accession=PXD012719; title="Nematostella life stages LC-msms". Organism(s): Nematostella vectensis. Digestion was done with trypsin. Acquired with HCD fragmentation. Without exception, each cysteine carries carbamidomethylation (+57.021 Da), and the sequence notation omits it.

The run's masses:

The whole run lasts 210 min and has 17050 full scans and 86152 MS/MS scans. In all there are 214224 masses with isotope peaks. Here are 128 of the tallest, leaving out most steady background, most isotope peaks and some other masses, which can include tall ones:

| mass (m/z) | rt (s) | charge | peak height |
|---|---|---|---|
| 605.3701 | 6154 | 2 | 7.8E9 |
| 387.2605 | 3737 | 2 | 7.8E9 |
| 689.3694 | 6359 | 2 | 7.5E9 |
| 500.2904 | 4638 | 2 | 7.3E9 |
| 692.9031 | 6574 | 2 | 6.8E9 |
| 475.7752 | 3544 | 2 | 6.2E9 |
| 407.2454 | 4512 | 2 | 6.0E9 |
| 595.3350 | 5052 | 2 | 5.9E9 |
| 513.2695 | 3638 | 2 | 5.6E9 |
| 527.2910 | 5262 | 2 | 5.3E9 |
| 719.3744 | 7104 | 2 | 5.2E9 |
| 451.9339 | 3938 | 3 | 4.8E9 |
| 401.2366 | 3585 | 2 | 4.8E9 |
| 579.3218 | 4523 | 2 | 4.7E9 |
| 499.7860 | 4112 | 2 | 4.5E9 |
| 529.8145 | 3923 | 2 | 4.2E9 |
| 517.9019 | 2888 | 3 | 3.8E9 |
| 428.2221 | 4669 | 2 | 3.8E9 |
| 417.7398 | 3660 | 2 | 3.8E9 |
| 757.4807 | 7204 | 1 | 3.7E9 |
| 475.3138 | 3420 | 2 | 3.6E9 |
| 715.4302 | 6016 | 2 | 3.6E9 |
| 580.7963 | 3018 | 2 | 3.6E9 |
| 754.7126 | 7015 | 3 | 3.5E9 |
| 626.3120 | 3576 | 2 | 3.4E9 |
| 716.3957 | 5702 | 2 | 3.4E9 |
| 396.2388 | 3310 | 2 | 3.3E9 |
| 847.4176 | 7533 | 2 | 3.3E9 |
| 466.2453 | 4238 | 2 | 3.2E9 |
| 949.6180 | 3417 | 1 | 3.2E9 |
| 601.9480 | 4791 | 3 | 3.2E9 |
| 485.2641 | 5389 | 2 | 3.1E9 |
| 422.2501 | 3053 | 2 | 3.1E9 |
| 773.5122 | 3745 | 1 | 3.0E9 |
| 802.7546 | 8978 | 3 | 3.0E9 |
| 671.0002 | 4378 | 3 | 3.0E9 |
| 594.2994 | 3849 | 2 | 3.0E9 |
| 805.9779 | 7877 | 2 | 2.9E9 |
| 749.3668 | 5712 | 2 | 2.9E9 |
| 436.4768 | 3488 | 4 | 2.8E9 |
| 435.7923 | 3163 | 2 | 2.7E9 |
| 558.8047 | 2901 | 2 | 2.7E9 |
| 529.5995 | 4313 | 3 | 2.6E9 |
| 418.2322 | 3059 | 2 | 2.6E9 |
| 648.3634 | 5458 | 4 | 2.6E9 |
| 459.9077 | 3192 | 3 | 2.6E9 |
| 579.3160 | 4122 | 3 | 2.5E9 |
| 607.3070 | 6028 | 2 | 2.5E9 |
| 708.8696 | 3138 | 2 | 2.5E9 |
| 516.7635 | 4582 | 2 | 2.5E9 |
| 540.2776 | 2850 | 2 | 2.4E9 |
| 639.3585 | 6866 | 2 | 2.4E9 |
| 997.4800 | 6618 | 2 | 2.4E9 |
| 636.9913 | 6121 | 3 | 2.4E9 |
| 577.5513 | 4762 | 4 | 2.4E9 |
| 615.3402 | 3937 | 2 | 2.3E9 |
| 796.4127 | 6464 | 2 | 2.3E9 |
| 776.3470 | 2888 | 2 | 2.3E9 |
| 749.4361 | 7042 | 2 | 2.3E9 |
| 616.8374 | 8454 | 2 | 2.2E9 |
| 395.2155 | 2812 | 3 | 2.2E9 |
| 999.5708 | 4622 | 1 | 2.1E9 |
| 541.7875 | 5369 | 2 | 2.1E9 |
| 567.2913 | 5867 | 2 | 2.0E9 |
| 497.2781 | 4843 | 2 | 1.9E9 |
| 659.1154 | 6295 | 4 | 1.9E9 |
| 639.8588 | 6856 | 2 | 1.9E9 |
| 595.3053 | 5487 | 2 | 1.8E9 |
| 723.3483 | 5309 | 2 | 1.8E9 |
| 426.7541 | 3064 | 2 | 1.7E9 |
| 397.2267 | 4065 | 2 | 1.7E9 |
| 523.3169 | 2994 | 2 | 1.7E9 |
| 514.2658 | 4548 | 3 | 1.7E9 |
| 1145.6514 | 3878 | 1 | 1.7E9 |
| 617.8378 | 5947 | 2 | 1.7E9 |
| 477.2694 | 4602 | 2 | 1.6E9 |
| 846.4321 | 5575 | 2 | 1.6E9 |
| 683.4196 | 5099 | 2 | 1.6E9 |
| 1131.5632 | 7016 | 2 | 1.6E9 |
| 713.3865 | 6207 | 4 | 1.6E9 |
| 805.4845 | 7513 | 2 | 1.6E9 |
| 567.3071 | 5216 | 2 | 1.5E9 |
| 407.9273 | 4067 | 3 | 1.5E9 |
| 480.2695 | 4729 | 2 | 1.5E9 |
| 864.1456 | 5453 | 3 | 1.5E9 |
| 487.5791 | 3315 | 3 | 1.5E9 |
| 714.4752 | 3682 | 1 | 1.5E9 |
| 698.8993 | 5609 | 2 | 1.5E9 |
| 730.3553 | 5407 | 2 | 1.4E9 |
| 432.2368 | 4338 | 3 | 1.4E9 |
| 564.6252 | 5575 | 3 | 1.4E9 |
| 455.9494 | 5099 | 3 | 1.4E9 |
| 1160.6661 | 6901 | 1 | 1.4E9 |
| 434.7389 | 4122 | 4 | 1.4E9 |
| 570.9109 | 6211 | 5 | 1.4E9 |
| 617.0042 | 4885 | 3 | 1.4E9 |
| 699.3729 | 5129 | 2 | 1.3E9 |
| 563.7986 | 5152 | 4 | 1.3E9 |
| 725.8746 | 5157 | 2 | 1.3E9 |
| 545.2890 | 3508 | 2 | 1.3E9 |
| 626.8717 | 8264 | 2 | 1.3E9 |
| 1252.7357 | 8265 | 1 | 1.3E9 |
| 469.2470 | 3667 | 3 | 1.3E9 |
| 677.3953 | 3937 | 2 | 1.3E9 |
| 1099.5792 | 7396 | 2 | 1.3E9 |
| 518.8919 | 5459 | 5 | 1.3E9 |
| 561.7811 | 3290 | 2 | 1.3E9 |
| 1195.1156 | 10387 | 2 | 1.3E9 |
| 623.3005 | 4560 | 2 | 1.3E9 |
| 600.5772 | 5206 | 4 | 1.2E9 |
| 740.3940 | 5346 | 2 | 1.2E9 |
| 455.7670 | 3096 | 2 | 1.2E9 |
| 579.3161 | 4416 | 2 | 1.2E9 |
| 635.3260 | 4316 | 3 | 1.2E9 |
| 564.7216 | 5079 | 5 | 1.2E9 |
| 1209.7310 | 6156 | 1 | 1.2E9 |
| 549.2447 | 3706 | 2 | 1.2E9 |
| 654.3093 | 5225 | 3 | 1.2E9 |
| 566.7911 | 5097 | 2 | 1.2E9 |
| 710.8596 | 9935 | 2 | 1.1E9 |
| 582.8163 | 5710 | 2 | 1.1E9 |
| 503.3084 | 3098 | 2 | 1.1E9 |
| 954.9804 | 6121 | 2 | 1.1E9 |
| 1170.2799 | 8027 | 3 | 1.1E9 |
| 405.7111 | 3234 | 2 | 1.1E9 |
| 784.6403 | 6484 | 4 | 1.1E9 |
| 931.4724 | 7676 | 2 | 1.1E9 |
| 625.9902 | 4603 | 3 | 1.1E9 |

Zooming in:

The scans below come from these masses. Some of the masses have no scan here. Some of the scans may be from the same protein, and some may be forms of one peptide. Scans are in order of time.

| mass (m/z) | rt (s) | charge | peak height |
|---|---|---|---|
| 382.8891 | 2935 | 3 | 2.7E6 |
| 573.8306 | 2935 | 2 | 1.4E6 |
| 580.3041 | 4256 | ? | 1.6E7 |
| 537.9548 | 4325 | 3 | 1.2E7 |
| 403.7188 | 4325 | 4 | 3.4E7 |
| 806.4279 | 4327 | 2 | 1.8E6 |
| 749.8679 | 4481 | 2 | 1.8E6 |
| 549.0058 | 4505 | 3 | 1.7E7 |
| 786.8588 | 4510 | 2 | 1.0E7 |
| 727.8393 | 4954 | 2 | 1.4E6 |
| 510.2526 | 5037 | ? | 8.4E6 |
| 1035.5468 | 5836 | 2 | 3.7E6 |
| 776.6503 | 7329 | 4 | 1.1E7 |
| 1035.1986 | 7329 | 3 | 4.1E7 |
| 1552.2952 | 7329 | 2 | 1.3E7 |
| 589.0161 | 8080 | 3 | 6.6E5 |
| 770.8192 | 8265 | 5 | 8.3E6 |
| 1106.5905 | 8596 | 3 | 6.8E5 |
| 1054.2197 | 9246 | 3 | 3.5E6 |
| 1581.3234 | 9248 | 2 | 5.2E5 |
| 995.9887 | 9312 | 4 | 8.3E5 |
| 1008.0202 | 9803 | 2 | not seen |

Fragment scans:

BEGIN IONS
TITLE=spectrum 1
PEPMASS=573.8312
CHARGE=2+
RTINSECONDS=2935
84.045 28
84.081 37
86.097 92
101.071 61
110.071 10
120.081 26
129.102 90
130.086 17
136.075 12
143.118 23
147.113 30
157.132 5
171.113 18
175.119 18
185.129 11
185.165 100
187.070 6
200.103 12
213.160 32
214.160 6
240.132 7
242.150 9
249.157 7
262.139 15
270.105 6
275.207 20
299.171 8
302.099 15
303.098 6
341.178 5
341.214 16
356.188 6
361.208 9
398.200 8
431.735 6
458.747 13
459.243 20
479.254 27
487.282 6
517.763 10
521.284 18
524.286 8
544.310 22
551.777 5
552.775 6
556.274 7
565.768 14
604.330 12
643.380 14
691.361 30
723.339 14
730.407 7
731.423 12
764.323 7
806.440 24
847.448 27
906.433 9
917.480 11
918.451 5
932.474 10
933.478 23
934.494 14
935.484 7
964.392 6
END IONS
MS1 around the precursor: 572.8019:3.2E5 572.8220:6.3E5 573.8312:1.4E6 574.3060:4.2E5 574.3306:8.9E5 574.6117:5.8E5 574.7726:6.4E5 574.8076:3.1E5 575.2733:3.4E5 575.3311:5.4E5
Peak identities: y1 +K = 147.11, y2 +K = 275.21, y4 +PD = 487.28, y5 +G = 544.31, y6 +V = 643.38, y7 +Y = 806.44, y8 +Q = 934.49, y9++ +L = 524.29, b2 +VL = 213.16, b3 +Q = 341.21, y1-H2O = 129.10, y1-NH3 = 130.09, y8-NH3 = 917.48, y8-H2O++ = 458.75, y8-NH3++ = 459.24, a2 = 185.17, int PDK = 341.18, int GPDK = 398.20, imm Q-NH3 = 84.05, imm K-NH3 = 84.08, imm L/I = 86.10, imm Q = 101.07, imm Y = 136.08, b2 M+1 = 214.16
Call: VLQYVGPDKK
Conf.: 99%
Runners-up: none found
Protein: Uncharacterized protein (NEMVEDRAFT_v1g186779, A7S7Y8)
Likely also present: VAQGVSGSVVDK/2 at m/z 573.31, with b2 = 171.11, y2 = 262.14, b3 = 299.17, y3 = 361.21, y6 = 604.33, y7 = 691.36, y9 = 847.45

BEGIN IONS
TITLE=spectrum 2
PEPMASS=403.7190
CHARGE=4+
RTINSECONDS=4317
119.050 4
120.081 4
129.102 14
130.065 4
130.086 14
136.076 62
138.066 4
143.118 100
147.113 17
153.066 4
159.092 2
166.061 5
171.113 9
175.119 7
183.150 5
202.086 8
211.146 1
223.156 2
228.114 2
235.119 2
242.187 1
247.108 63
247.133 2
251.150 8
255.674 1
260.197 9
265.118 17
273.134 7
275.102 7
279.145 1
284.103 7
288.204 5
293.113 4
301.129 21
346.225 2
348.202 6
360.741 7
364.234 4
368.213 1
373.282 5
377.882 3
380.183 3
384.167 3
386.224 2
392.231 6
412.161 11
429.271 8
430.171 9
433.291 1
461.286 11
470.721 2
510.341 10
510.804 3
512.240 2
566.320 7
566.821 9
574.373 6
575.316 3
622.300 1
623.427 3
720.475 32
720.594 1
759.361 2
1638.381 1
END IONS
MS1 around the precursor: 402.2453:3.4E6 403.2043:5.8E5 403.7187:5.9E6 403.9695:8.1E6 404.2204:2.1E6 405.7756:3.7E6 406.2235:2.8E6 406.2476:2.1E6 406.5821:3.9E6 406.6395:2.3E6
Peak identities: y1 +K = 147.11, y2 +L = 260.20, y3 +L = 373.28, y4 +H = 510.34, y4++ = 255.67, y5 +I = 623.43, y6 +P = 720.48, y6++ = 360.74, y7++ +H = 429.27, y8++ +Y = 510.80, b2 +GI = 171.11, y1-H2O = 129.10, y1-NH3 = 130.09, y2-H2O = 242.19, y9-H2O++ = 566.32, a2 = 143.12, int PI-CO = 183.15, int PI = 211.15, int IH-CO = 223.16, int HP = 235.12, int IH = 251.15, int EY-CO = 265.12, int YH-CO = 273.13, int EY-H2O = 275.10, int EY = 293.11, int YH = 301.13, int HPI = 348.20, int IHL = 364.23, int EYH-H2O = 412.16, int EYH = 430.17, int PIHL = 461.29, int PIHLL = 574.37, imm Y = 136.08, y9-H2O++ M+1 = 566.82
Call: GIEYEYHPIHLLK
Conf.: 99%
Runners-up: none found
Protein: Uncharacterized protein (NEMVEDRAFT_v1g186779, A7S7Y8)

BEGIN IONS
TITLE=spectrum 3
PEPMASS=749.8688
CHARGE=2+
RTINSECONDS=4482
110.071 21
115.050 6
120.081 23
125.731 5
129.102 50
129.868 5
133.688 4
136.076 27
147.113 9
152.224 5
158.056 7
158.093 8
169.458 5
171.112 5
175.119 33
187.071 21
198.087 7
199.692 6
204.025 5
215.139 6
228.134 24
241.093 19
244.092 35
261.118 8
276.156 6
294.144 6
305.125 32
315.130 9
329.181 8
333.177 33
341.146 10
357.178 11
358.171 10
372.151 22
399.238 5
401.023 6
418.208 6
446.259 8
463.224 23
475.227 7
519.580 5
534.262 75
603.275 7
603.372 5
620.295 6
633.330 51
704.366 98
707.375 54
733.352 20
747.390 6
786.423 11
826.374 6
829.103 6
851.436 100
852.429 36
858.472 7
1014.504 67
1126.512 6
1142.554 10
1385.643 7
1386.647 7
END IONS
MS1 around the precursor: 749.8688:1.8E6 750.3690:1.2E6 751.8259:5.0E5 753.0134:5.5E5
Peak identities: y1 +R = 175.12, y4 +SNS = 463.22, y5 +A = 534.26, y6 +V = 633.33, y7 +A = 704.37, y8 +F = 851.44, y9 +Y = 1014.50, y10 +Q = 1142.55, y13 +GGE = 1385.64, b2 +IG = 171.11, b3 +G = 228.13, b4 +E = 357.18, y1-NH3 = 158.09, a4 = 329.18, int GG = 115.05, int GE = 187.07, int GGE = 244.09, int GEQ = 315.13, int GGEQ = 372.15, imm F = 120.08, imm Y = 136.08, y13 M+1 = 1386.65
Call: IGGEQYFAVASNSR
Conf.: 99%
Runners-up: none found
Protein: Uncharacterized protein (NEMVEDRAFT_v1g248083, A7SYH4)

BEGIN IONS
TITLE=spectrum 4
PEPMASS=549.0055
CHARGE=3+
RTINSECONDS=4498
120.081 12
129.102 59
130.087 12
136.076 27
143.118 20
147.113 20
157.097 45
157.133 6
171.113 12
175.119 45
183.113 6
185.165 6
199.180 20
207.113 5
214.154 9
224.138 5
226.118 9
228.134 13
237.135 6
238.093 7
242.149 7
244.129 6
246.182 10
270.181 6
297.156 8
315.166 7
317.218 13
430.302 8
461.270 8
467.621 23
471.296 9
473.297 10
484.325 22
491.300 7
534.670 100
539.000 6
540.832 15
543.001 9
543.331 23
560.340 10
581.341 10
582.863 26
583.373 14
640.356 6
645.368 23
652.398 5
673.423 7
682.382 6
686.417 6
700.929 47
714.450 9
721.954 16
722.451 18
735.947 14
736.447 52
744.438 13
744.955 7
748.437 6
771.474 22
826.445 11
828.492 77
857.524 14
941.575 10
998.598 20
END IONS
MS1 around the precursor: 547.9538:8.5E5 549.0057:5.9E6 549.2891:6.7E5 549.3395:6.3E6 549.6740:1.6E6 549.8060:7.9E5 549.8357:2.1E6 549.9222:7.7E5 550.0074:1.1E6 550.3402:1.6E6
Peak identities: y1 +R = 175.12, y4 +PIV = 484.33, y11++ = 582.86, y13+++ +PR = 473.30, y14++ +A = 744.96, b1 +(+43.01)-I = 157.10, b2 +A = 228.13, b7 = 748.44, b11++ = 581.34, b13++ +PI = 686.42, b14++ +V = 735.95, y12-NH3++ = 652.40, y13-NH3++ = 700.93, y14-NH3++ = 736.45, b5-H2O = 560.34, a1 = 129.10, p-H2O+++ = 543.00, p-NH3+++ = 543.33, int VAGS = 315.17
Call: (+43.01)-IAPRPVAGSLRPIVR
Conf.: 85%
Runners-up: none found
Protein: 60S ribosomal protein L13 (NEMVEDRAFT_v1g242697, A7S405)

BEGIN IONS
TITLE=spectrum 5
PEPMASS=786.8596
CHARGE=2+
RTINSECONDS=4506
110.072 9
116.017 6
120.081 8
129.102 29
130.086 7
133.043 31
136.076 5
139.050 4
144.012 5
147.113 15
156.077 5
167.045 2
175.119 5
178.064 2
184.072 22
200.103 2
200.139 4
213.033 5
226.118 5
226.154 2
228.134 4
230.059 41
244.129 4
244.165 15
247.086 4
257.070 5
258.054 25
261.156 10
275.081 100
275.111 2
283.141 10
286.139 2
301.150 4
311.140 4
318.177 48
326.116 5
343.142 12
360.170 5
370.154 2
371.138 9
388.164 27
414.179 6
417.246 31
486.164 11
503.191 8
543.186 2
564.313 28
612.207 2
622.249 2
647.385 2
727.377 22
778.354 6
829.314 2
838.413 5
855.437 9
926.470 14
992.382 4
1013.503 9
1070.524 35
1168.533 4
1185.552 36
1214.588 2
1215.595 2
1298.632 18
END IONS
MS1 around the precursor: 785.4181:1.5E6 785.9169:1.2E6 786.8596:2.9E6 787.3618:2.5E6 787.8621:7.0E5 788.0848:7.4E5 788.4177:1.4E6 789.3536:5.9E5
Peak identities: y1 +K = 147.11, y2 +N = 261.16, y3 +G = 318.18, y4 +V = 417.25, y5 +F = 564.31, y6 +Y = 727.38, y7 +Q = 855.44, y8 +A = 926.47, y9 +S = 1013.50, y10 +G = 1070.52, y11 +D = 1185.55, y12 +L = 1298.63, b2 +CN = 275.08, b3 +L = 388.16, b4 +D = 503.19, y1-H2O = 129.10, y1-NH3 = 130.09, y2-NH3 = 244.13, y3-NH3 = 301.15, y7-NH3 = 838.41, y11-NH3 = 1168.53, b2-H2O = 257.07, b2-NH3 = 258.05, b3-H2O = 370.15, b3-NH3 = 371.14, b4-NH3 = 486.16, b5-NH3 = 543.19, b8-NH3 = 829.31, b9-NH3 = 992.38, a1 = 133.04, a2 = 247.09, a3 = 360.17, int AQ = 200.10, int NL-CO = 200.14, int NL = 228.13, int YF-CO = 283.14, int LDG = 286.14, int YF = 311.14, imm F = 120.08, imm Y = 136.08
Call: CNLDGSAQYFVGNK
Conf.: 99%
Runners-up: none found
Protein: glutathione transferase (NEMVEDRAFT_v1g236609, A7RT47)

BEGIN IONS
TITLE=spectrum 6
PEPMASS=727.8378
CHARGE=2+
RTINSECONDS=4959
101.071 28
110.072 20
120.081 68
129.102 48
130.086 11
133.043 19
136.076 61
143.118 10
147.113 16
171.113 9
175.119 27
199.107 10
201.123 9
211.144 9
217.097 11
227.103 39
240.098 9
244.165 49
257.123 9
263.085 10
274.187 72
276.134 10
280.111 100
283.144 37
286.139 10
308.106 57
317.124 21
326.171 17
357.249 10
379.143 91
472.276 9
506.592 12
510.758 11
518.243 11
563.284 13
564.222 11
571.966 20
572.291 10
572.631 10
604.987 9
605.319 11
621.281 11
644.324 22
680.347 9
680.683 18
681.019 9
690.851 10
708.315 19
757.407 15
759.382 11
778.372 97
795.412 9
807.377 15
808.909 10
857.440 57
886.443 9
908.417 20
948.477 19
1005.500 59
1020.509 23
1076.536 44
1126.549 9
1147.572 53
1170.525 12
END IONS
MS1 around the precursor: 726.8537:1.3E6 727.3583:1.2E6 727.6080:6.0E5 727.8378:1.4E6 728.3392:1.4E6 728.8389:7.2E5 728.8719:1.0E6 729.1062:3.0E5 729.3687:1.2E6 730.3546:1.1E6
Peak identities: y1 +R = 175.12, y2 +V = 274.19, y6 = 778.37, y8 +GI = 948.48, y9 +G = 1005.50, y10 +A = 1076.54, y11 +A = 1147.57, b2 +CF = 308.11, b3 +A = 379.14, b6 +AGG = 564.22, a1 = 133.04, a2 = 280.11, int GI-CO = 143.12, int GI = 171.11, int IP = 211.14, int AAGG = 257.12, imm F = 120.08, imm Y = 136.08
Call: CFAAGGIPYEDVR
Conf.: 99%
Runners-up: none found
Protein: glutathione transferase (NEMVEDRAFT_v1g236609, A7RT47)

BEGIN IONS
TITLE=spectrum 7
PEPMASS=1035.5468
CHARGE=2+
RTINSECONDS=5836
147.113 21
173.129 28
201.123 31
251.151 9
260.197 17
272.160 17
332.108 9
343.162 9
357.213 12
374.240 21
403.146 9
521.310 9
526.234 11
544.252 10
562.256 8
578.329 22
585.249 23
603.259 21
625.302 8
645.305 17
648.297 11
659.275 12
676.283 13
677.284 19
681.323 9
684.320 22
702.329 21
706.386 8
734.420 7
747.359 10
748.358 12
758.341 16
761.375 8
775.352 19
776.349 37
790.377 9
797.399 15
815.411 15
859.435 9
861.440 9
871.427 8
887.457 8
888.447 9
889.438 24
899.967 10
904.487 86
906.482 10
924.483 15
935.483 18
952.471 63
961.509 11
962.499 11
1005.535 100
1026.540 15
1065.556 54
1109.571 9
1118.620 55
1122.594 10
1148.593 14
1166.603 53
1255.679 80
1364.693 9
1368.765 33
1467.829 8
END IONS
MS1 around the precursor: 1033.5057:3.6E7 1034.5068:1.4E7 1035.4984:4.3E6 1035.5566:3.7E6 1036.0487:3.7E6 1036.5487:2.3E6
Peak identities: y1 +K = 147.11, y2 +I = 260.20, y3 +N = 374.24, y4 +F = 521.31, y5 +G = 578.33, y6 +Q = 706.39, y8 +PT = 904.49, y9 +T = 1005.54, y10 +I = 1118.62, y11 +H = 1255.68, y12 +L = 1368.77, y13 +V = 1467.83, y13++ = 734.42, y16++ +SED = 899.97, y17++ +A = 935.48, b2 +SL = 201.12, b3 +A = 272.16, b6 +SED = 603.26, b7 +V = 702.33, b8 +L = 815.41, b9 +H = 952.47, b10 +I = 1065.56, b11 +T = 1166.60, b13 +PT = 1364.69, b18++ = 962.50, y3-NH3 = 357.21, y8-NH3 = 887.46, b6-H2O = 585.25, b7-H2O = 684.32, b8-H2O = 797.40, b11-H2O = 1148.59, a2 = 173.13, a9 = 924.48, p-H2O++ = 1026.54, int LH = 251.15, int SED = 332.11, int ASED = 403.15
Call: SLASEDVLHITPTQGFNIK
Conf.: 99%
Runners-up: none found
Protein: ADP-ribosylation factor-like protein 3 (NEMVEDRAFT_v1g218041, A7SVC4)

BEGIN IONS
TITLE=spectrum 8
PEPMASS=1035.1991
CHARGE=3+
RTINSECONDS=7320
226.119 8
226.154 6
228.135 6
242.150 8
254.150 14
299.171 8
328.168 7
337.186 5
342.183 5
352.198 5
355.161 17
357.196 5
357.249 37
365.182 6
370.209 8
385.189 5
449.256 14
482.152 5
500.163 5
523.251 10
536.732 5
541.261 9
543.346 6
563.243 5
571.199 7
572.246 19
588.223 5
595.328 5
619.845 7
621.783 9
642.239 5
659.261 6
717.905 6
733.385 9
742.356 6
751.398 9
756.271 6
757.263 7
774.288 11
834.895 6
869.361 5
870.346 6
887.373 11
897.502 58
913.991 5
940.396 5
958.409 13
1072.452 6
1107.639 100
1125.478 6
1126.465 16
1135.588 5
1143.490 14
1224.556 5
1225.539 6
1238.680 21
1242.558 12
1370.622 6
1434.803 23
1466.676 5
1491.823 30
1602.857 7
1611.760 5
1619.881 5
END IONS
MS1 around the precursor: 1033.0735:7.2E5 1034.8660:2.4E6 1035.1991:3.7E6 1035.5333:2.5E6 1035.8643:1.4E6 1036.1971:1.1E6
Peak identities: y3 +PIK = 357.25, y5 +SV = 543.35, y8 +PQE = 897.50, y8++ = 449.26, y10 +PI = 1107.64, y11 +M = 1238.68, y11++ = 619.85, y13 +PV = 1434.80, y13++ = 717.91, y14 +G = 1491.82, y15 +Q = 1619.88, b6 = 588.22, b7 +A = 659.26, b8 +D = 774.29, b9 +L = 887.37, b10 +A = 958.41, b11 +N = 1072.45, b12 +A = 1143.49, b13 +V = 1242.56, b14 +Q = 1370.62, b16 +LQ = 1611.76, y15-NH3 = 1602.86, b5-NH3 = 500.16, b6-NH3 = 571.20, b7-NH3 = 642.24, b8-H2O = 756.27, b8-NH3 = 757.26, b9-H2O = 869.36, b9-NH3 = 870.35, b10-H2O = 940.40, b12-H2O = 1125.48, b12-NH3 = 1126.47, b13-H2O = 1224.56, b13-NH3 = 1225.54, b15-NH3 = 1466.68, int PQ = 226.12, int VQ = 228.14, int QL = 242.15, int GPV = 254.15, int LAN = 299.17, int PVM = 328.17, int MPI = 342.18, int PQE = 355.16, int QLQ = 370.21, int GPVM = 385.19, int PQESV = 541.26
Call: QGDSEAADLANAVQLQGPVMPIPQESVPIK via the M+1 peak
Conf.: 99%
Runners-up: none found
Protein: 60S ribosomal protein L13 (NEMVEDRAFT_v1g242697, A7S405)

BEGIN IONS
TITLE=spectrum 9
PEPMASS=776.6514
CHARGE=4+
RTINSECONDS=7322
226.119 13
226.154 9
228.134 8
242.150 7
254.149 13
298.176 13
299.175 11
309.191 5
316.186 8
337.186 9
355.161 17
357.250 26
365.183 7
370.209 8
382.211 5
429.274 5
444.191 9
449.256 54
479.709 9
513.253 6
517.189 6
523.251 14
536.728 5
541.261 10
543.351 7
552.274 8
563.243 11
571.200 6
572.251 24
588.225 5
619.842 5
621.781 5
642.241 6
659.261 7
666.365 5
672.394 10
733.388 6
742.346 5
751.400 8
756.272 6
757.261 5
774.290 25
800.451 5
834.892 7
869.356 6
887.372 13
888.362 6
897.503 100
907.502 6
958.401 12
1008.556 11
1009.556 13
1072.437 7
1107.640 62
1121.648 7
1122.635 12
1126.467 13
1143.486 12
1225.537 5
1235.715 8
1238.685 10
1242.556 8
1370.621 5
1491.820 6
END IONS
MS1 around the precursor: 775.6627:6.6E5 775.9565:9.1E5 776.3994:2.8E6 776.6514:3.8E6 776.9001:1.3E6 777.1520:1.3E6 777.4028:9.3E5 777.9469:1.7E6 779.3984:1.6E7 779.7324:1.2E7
Peak identities: y3 +PIK = 357.25, y5 +SV = 543.35, y6 +E = 672.39, y7 +Q = 800.45, y8 +P = 897.50, y8++ = 449.26, y10 +PI = 1107.64, y11 +M = 1238.69, y11++ = 619.84, y14 +GPV = 1491.82, b5 = 517.19, b6 +A = 588.23, b7 +A = 659.26, b8 +D = 774.29, b9 +L = 887.37, b10 +A = 958.40, b12 +NA = 1143.49, b13 +V = 1242.56, b14 +Q = 1370.62, b6-NH3 = 571.20, b7-NH3 = 642.24, b8-H2O = 756.27, b8-NH3 = 757.26, b9-H2O = 869.36, b12-NH3 = 1126.47, b13-NH3 = 1225.54, int PQ = 226.12, int VQ = 228.13, int QL = 242.15, int GPV = 254.15, int PQE = 355.16, int QLQ = 370.21, int QGPV = 382.21, int PQESV = 541.26
Call: QGDSEAADLANAVQLQGPVMPIPQESVPIK via the M+1 peak
Conf.: 99%
Runners-up: none found
Protein: 60S ribosomal protein L13 (NEMVEDRAFT_v1g242697, A7S405)

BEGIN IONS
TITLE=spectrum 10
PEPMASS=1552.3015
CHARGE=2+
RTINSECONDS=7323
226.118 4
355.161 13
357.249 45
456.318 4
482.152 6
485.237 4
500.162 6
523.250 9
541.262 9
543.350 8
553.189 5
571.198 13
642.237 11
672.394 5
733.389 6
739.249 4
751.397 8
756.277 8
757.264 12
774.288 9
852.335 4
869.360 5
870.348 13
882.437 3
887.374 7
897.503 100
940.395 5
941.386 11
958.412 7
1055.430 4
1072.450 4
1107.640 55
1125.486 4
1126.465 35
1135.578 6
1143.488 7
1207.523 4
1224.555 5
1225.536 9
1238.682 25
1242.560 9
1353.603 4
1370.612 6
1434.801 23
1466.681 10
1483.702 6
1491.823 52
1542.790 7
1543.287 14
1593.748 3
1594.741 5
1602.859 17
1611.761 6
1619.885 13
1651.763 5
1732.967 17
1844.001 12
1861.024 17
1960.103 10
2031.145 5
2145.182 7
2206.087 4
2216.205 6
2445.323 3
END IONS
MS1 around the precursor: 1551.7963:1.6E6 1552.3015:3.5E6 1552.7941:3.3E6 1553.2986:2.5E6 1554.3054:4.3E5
Peak identities: y3 +PIK = 357.25, y4 +V = 456.32, y5 +S = 543.35, y6 +E = 672.39, y8 +PQ = 897.50, y10 +PI = 1107.64, y11 +M = 1238.68, y13 +PV = 1434.80, y14 +G = 1491.82, y15 +Q = 1619.89, y16 +L = 1732.97, y17 +Q = 1861.02, y18 +V = 1960.10, y19 +A = 2031.15, y20 +N = 2145.18, y21 +A = 2216.21, b8 = 774.29, b9 +L = 887.37, b10 +A = 958.41, b11 +N = 1072.45, b12 +A = 1143.49, b13 +V = 1242.56, b14 +Q = 1370.61, b15 +L = 1483.70, b16 +Q = 1611.76, b22 = 2206.09, y15-NH3 = 1602.86, y17-NH3 = 1844.00, b5-NH3 = 500.16, b6-NH3 = 571.20, b7-NH3 = 642.24, b8-H2O = 756.28, b8-NH3 = 757.26, b9-H2O = 869.36, b9-NH3 = 870.35, b10-H2O = 940.40, b10-NH3 = 941.39, b11-NH3 = 1055.43, b12-H2O = 1125.49, b12-NH3 = 1126.47, b13-H2O = 1224.56, b13-NH3 = 1225.54, b14-NH3 = 1353.60, b15-NH3 = 1466.68, b16-H2O = 1593.75, b16-NH3 = 1594.74, b17-NH3 = 1651.76, p-H2O++ = 1542.79, p-NH3++ = 1543.29, int PQ = 226.12, int PQE = 355.16, int PQESV = 541.26
Call: QGDSEAADLANAVQLQGPVMPIPQESVPIK via the M+1 peak
Conf.: 99%
Runners-up: none found
Protein: 60S ribosomal protein L13 (NEMVEDRAFT_v1g242697, A7S405)

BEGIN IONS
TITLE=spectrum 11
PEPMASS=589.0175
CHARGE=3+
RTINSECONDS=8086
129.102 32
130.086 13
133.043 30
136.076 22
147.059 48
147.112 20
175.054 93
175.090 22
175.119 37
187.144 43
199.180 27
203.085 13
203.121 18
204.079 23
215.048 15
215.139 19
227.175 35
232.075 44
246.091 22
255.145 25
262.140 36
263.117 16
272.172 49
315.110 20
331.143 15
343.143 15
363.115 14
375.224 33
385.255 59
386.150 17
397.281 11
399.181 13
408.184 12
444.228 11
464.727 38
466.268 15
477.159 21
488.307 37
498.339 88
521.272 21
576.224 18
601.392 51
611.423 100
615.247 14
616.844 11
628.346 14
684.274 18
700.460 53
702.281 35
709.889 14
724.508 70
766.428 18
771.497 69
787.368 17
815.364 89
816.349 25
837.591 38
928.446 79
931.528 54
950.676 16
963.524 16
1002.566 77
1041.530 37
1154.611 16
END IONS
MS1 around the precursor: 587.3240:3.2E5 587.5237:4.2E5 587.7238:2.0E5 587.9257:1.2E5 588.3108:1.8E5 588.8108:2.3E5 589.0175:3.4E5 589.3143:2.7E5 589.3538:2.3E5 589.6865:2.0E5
Peak identities: y1 +R = 175.12, y2 +P = 272.17, y3 +I = 385.26, y4 +L = 498.34, y5 +L = 611.42, y6 +L = 724.51, y7 +L = 837.59, y8 +L = 950.68, b6 = 615.25, b7 +S = 702.28, b8 +I = 815.36, b8++ = 408.18, b9 +L = 928.45, b9++ = 464.73, b10 +L = 1041.53, b10++ = 521.27, b11 +L = 1154.61, y2-NH3 = 255.15, b7-H2O = 684.27, b8-H2O++ = 399.18, a8 = 787.37, int IL-CO = 199.18, int IL = 227.18
Call: RGGDNDSILLLLLIPR
Conf.: 99%
Runners-up: none found
Protein: Dynactin subunit 1 (NEMVEDRAFT_v1g81224, A7RGS4)

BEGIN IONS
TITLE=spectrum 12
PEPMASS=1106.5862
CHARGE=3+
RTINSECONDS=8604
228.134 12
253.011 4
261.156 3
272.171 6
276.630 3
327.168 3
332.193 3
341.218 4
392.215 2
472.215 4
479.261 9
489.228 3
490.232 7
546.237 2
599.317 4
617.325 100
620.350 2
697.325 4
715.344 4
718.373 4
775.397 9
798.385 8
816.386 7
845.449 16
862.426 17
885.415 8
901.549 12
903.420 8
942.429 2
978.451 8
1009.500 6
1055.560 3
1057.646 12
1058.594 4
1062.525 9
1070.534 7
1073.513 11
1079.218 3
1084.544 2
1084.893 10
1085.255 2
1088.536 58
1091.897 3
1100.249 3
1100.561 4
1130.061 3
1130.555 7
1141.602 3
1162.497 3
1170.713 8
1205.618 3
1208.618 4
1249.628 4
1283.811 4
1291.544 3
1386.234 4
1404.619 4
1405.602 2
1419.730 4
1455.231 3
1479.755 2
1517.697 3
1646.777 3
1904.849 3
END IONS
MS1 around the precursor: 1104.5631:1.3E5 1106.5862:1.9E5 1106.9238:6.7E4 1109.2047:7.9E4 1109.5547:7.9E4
Peak identities: y2 +NK = 261.16, y3 +A = 332.19, y4 +F = 479.26, y8 = 901.55, y10 +GV = 1057.65, y11 +I = 1170.71, y12 +L = 1283.81, b4 = 546.24, b10 = 1162.50, b11 +E = 1291.54, b12 +L = 1404.62, b13 +L = 1517.70, b14 +E = 1646.78, b16 +EE = 1904.85, b18++ +KL = 1073.51, b19++ +I = 1130.06, p-NH3+++ = 1100.25, b19++ M+1 = 1130.56
Call: RMEETGTELDELLEEEKLIGVPLLVFANK via the M+2 peak
Conf.: 99%
Runners-up: none found
Protein: ADP-ribosylation factor-like protein 3 (NEMVEDRAFT_v1g218041, A7SVC4)

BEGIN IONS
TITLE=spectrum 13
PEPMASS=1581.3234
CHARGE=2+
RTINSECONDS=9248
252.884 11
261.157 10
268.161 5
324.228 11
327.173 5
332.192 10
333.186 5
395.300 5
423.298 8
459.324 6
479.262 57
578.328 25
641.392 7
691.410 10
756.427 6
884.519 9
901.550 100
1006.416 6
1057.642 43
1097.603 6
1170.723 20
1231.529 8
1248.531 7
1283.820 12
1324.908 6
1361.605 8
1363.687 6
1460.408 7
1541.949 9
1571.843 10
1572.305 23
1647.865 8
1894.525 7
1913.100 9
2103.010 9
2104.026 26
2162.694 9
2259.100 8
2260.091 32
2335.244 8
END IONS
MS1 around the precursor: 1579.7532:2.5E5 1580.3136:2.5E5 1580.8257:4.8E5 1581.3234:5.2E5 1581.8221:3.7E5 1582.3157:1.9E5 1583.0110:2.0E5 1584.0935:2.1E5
Peak identities: y2 +NK = 261.16, y3 +A = 332.19, y4 +F = 479.26, y5 +V = 578.33, y6 +L = 691.41, y8 +PL = 901.55, y10 +GV = 1057.64, y11 +I = 1170.72, y12 +L = 1283.82, b9 = 1006.42, b11 +EL = 1248.53, b12 +L = 1361.61, b18 = 2103.01, b20 +GV = 2259.10, y8-NH3 = 884.52, int PLL = 324.23, int VPLL = 423.30, b18 M+1 = 2104.03, b20 M+1 = 2260.09
Call: MEETGTELDELLEEEKLIGVPLLVFANK via the M+2 peak
Conf.: 90%
Runners-up: none found
Protein: ADP-ribosylation factor-like protein 3 (NEMVEDRAFT_v1g218041, A7SVC4)

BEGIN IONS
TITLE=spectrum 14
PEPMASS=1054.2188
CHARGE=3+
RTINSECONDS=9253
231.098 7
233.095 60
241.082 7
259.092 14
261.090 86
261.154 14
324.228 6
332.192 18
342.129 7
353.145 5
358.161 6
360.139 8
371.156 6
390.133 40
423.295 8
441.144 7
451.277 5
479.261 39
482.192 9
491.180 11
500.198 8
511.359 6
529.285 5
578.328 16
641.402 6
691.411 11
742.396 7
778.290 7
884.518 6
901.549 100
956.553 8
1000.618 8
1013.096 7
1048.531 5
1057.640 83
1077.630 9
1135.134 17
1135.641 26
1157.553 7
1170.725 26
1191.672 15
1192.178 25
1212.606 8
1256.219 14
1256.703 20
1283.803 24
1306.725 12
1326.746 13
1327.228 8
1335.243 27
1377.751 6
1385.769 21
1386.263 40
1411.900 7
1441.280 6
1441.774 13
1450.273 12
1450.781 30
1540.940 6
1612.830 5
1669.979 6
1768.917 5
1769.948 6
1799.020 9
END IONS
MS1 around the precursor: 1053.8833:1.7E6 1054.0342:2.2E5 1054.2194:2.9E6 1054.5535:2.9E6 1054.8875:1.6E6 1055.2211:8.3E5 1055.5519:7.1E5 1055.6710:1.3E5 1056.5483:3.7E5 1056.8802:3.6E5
Peak identities: y2 +NK = 261.15, y3 +A = 332.19, y4 +F = 479.26, y5 +V = 578.33, y6 +L = 691.41, y8 +PL = 901.55, y8++ = 451.28, y9 +V = 1000.62, y10 +G = 1057.64, y11 +I = 1170.73, y12 +L = 1283.80, y13 +K = 1411.90, y14 +E = 1540.94, y15 +E = 1669.98, y16 +E = 1799.02, y17++ +L = 956.55, y18++ +L = 1013.10, y19++ +E = 1077.63, y20++ +D = 1135.13, y21++ +L = 1191.67, y23++ +TE = 1306.73, y24++ +G = 1335.24, y25++ +T = 1385.77, b2 +ME = 261.09, b3 +E = 390.13, b4 +T = 491.18, b7 +GTE = 778.29, y8-NH3 = 884.52, y26-H2O++ = 1441.28, y26-NH3++ = 1441.77, a2 = 233.10, int ET = 231.10, int EE-H2O = 241.08, int EE = 259.09, int PLL = 324.23, int EET-H2O = 342.13, int ELD = 358.16, int EET = 360.14, int VPLL = 423.30, int PLLVFA = 641.40, y20++ M+1 = 1135.64, y21++ M+1 = 1192.18, y25++ M+1 = 1386.26
Call: MEETGTELDELLEEEKLIGVPLLVFANK via the M+1 peak
Conf.: 99%
Runners-up: none found
Protein: ADP-ribosylation factor-like protein 3 (NEMVEDRAFT_v1g218041, A7SVC4)

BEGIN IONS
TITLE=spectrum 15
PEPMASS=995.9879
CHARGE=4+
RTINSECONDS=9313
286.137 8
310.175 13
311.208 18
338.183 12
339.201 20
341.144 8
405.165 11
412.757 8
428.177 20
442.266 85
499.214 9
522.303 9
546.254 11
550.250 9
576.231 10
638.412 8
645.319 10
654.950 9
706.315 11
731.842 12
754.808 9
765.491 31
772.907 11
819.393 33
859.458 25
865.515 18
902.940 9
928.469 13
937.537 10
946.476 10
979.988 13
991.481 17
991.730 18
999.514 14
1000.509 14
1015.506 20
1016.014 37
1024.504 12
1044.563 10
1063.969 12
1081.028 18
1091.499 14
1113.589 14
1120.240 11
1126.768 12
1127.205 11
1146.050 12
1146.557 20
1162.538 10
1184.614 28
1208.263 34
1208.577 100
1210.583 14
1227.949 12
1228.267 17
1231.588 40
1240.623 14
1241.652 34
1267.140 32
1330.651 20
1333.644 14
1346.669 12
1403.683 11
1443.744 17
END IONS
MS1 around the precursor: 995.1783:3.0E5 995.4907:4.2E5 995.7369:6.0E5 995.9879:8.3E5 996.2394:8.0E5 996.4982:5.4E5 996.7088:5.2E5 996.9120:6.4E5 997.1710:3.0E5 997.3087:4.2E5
Peak identities: y2 +YK = 310.18, y10 = 1231.59, y11 +V = 1330.65, y12 +L = 1443.74, y17++ = 979.99, y18++ +A = 1015.51, y19++ +M = 1081.03, y32+++ = 1208.26, b4-H2O = 339.20, y18++ M+1 = 1016.01
Call: AATLPDNEHLLSGQLEEMAMDVAVLVYEKEDVSAYK via the M+2 peak
Conf.: 40%
Runners-up: AATLPDN(+0.98)EHLLSGQLEEMAMDVAVLVYEKEDVSAYK via the M+1 peak [15%]
The extra dalton could be deamidation or an isotope peak.
Protein: Dynactin subunit 1 (NEMVEDRAFT_v1g81224, A7RGS4), if the peptide is right

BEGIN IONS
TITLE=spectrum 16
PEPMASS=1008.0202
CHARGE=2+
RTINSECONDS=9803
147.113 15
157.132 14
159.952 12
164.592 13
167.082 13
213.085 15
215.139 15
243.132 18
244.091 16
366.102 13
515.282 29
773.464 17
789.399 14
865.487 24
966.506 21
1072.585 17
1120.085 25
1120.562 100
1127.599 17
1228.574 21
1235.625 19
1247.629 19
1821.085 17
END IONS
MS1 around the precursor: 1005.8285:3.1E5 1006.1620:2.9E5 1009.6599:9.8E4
Peak identities: no ion series assigned
Call: no reliable match

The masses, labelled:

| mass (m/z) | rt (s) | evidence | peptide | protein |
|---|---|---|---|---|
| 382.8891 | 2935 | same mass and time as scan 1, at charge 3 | VLQYVGPDKK | Uncharacterized protein (A7S7Y8) |
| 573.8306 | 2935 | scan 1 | VLQYVGPDKK | Uncharacterized protein (A7S7Y8) |
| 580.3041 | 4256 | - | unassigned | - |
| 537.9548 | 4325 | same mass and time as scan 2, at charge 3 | GIEYEYHPIHLLK | Uncharacterized protein (A7S7Y8) |
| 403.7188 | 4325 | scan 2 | GIEYEYHPIHLLK | Uncharacterized protein (A7S7Y8) |
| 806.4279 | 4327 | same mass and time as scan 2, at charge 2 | GIEYEYHPIHLLK | Uncharacterized protein (A7S7Y8) |
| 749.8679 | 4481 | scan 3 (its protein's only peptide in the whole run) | IGGEQYFAVASNSR | Uncharacterized protein (A7SYH4) (rests on one peptide) |
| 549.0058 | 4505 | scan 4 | (+43.01)-IAPRPVAGSLRPIVR | 60S ribosomal protein L13 (A7S405) |
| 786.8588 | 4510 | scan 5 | CNLDGSAQYFVGNK | glutathione transferase (A7RT47) |
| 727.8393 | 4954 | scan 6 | CFAAGGIPYEDVR | glutathione transferase (A7RT47) |
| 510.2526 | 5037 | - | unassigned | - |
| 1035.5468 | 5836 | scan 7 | SLASEDVLHITPTQGFNIK | ADP-ribosylation factor-like protein 3 (A7SVC4) |
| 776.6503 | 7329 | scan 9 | QGDSEAADLANAVQLQGPVMPIPQESVPIK via the M+1 peak | 60S ribosomal protein L13 (A7S405) |
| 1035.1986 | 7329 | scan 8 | QGDSEAADLANAVQLQGPVMPIPQESVPIK via the M+1 peak | 60S ribosomal protein L13 (A7S405) |
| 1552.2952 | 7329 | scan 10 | QGDSEAADLANAVQLQGPVMPIPQESVPIK via the M+1 peak | 60S ribosomal protein L13 (A7S405) |
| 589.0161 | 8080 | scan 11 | RGGDNDSILLLLLIPR | Dynactin subunit 1 (A7RGS4) |
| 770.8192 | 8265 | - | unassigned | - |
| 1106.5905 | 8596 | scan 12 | RMEETGTELDELLEEEKLIGVPLLVFANK via the M+2 peak | ADP-ribosylation factor-like protein 3 (A7SVC4) |
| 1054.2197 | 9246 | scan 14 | MEETGTELDELLEEEKLIGVPLLVFANK via the M+1 peak | ADP-ribosylation factor-like protein 3 (A7SVC4) |
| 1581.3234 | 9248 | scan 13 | MEETGTELDELLEEEKLIGVPLLVFANK via the M+2 peak | ADP-ribosylation factor-like protein 3 (A7SVC4) |
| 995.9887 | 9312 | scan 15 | AATLPDNEHLLSGQLEEMAMDVAVLVYEKEDVSAYK via the M+2 peak (only a guess) | Dynactin subunit 1 (A7RGS4), if the peptide is right |
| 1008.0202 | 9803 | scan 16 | unassigned | - |

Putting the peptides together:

- Scans 1 and 2: 2 peptides of Uncharacterized protein (NEMVEDRAFT_v1g186779, A7S7Y8). These scans cover residues 26-38 and 117-126 of its 215 residues.
- Scans 4, 8, 9 and 10: 2 peptides of 60S ribosomal protein L13 (NEMVEDRAFT_v1g242697, A7S405). These scans cover residues 46-60 and 136-165 of its 211 residues.
- Scans 5 and 6: 2 peptides of glutathione transferase (NEMVEDRAFT_v1g236609, A7RT47). These scans cover residues 21-33 and 143-156 of its 208 residues.
- Scans 7, 12, 13 and 14: 3 peptides of ADP-ribosylation factor-like protein 3 (NEMVEDRAFT_v1g218041, A7SVC4). These scans cover residues 36-54 and 100-128 of its 181 residues.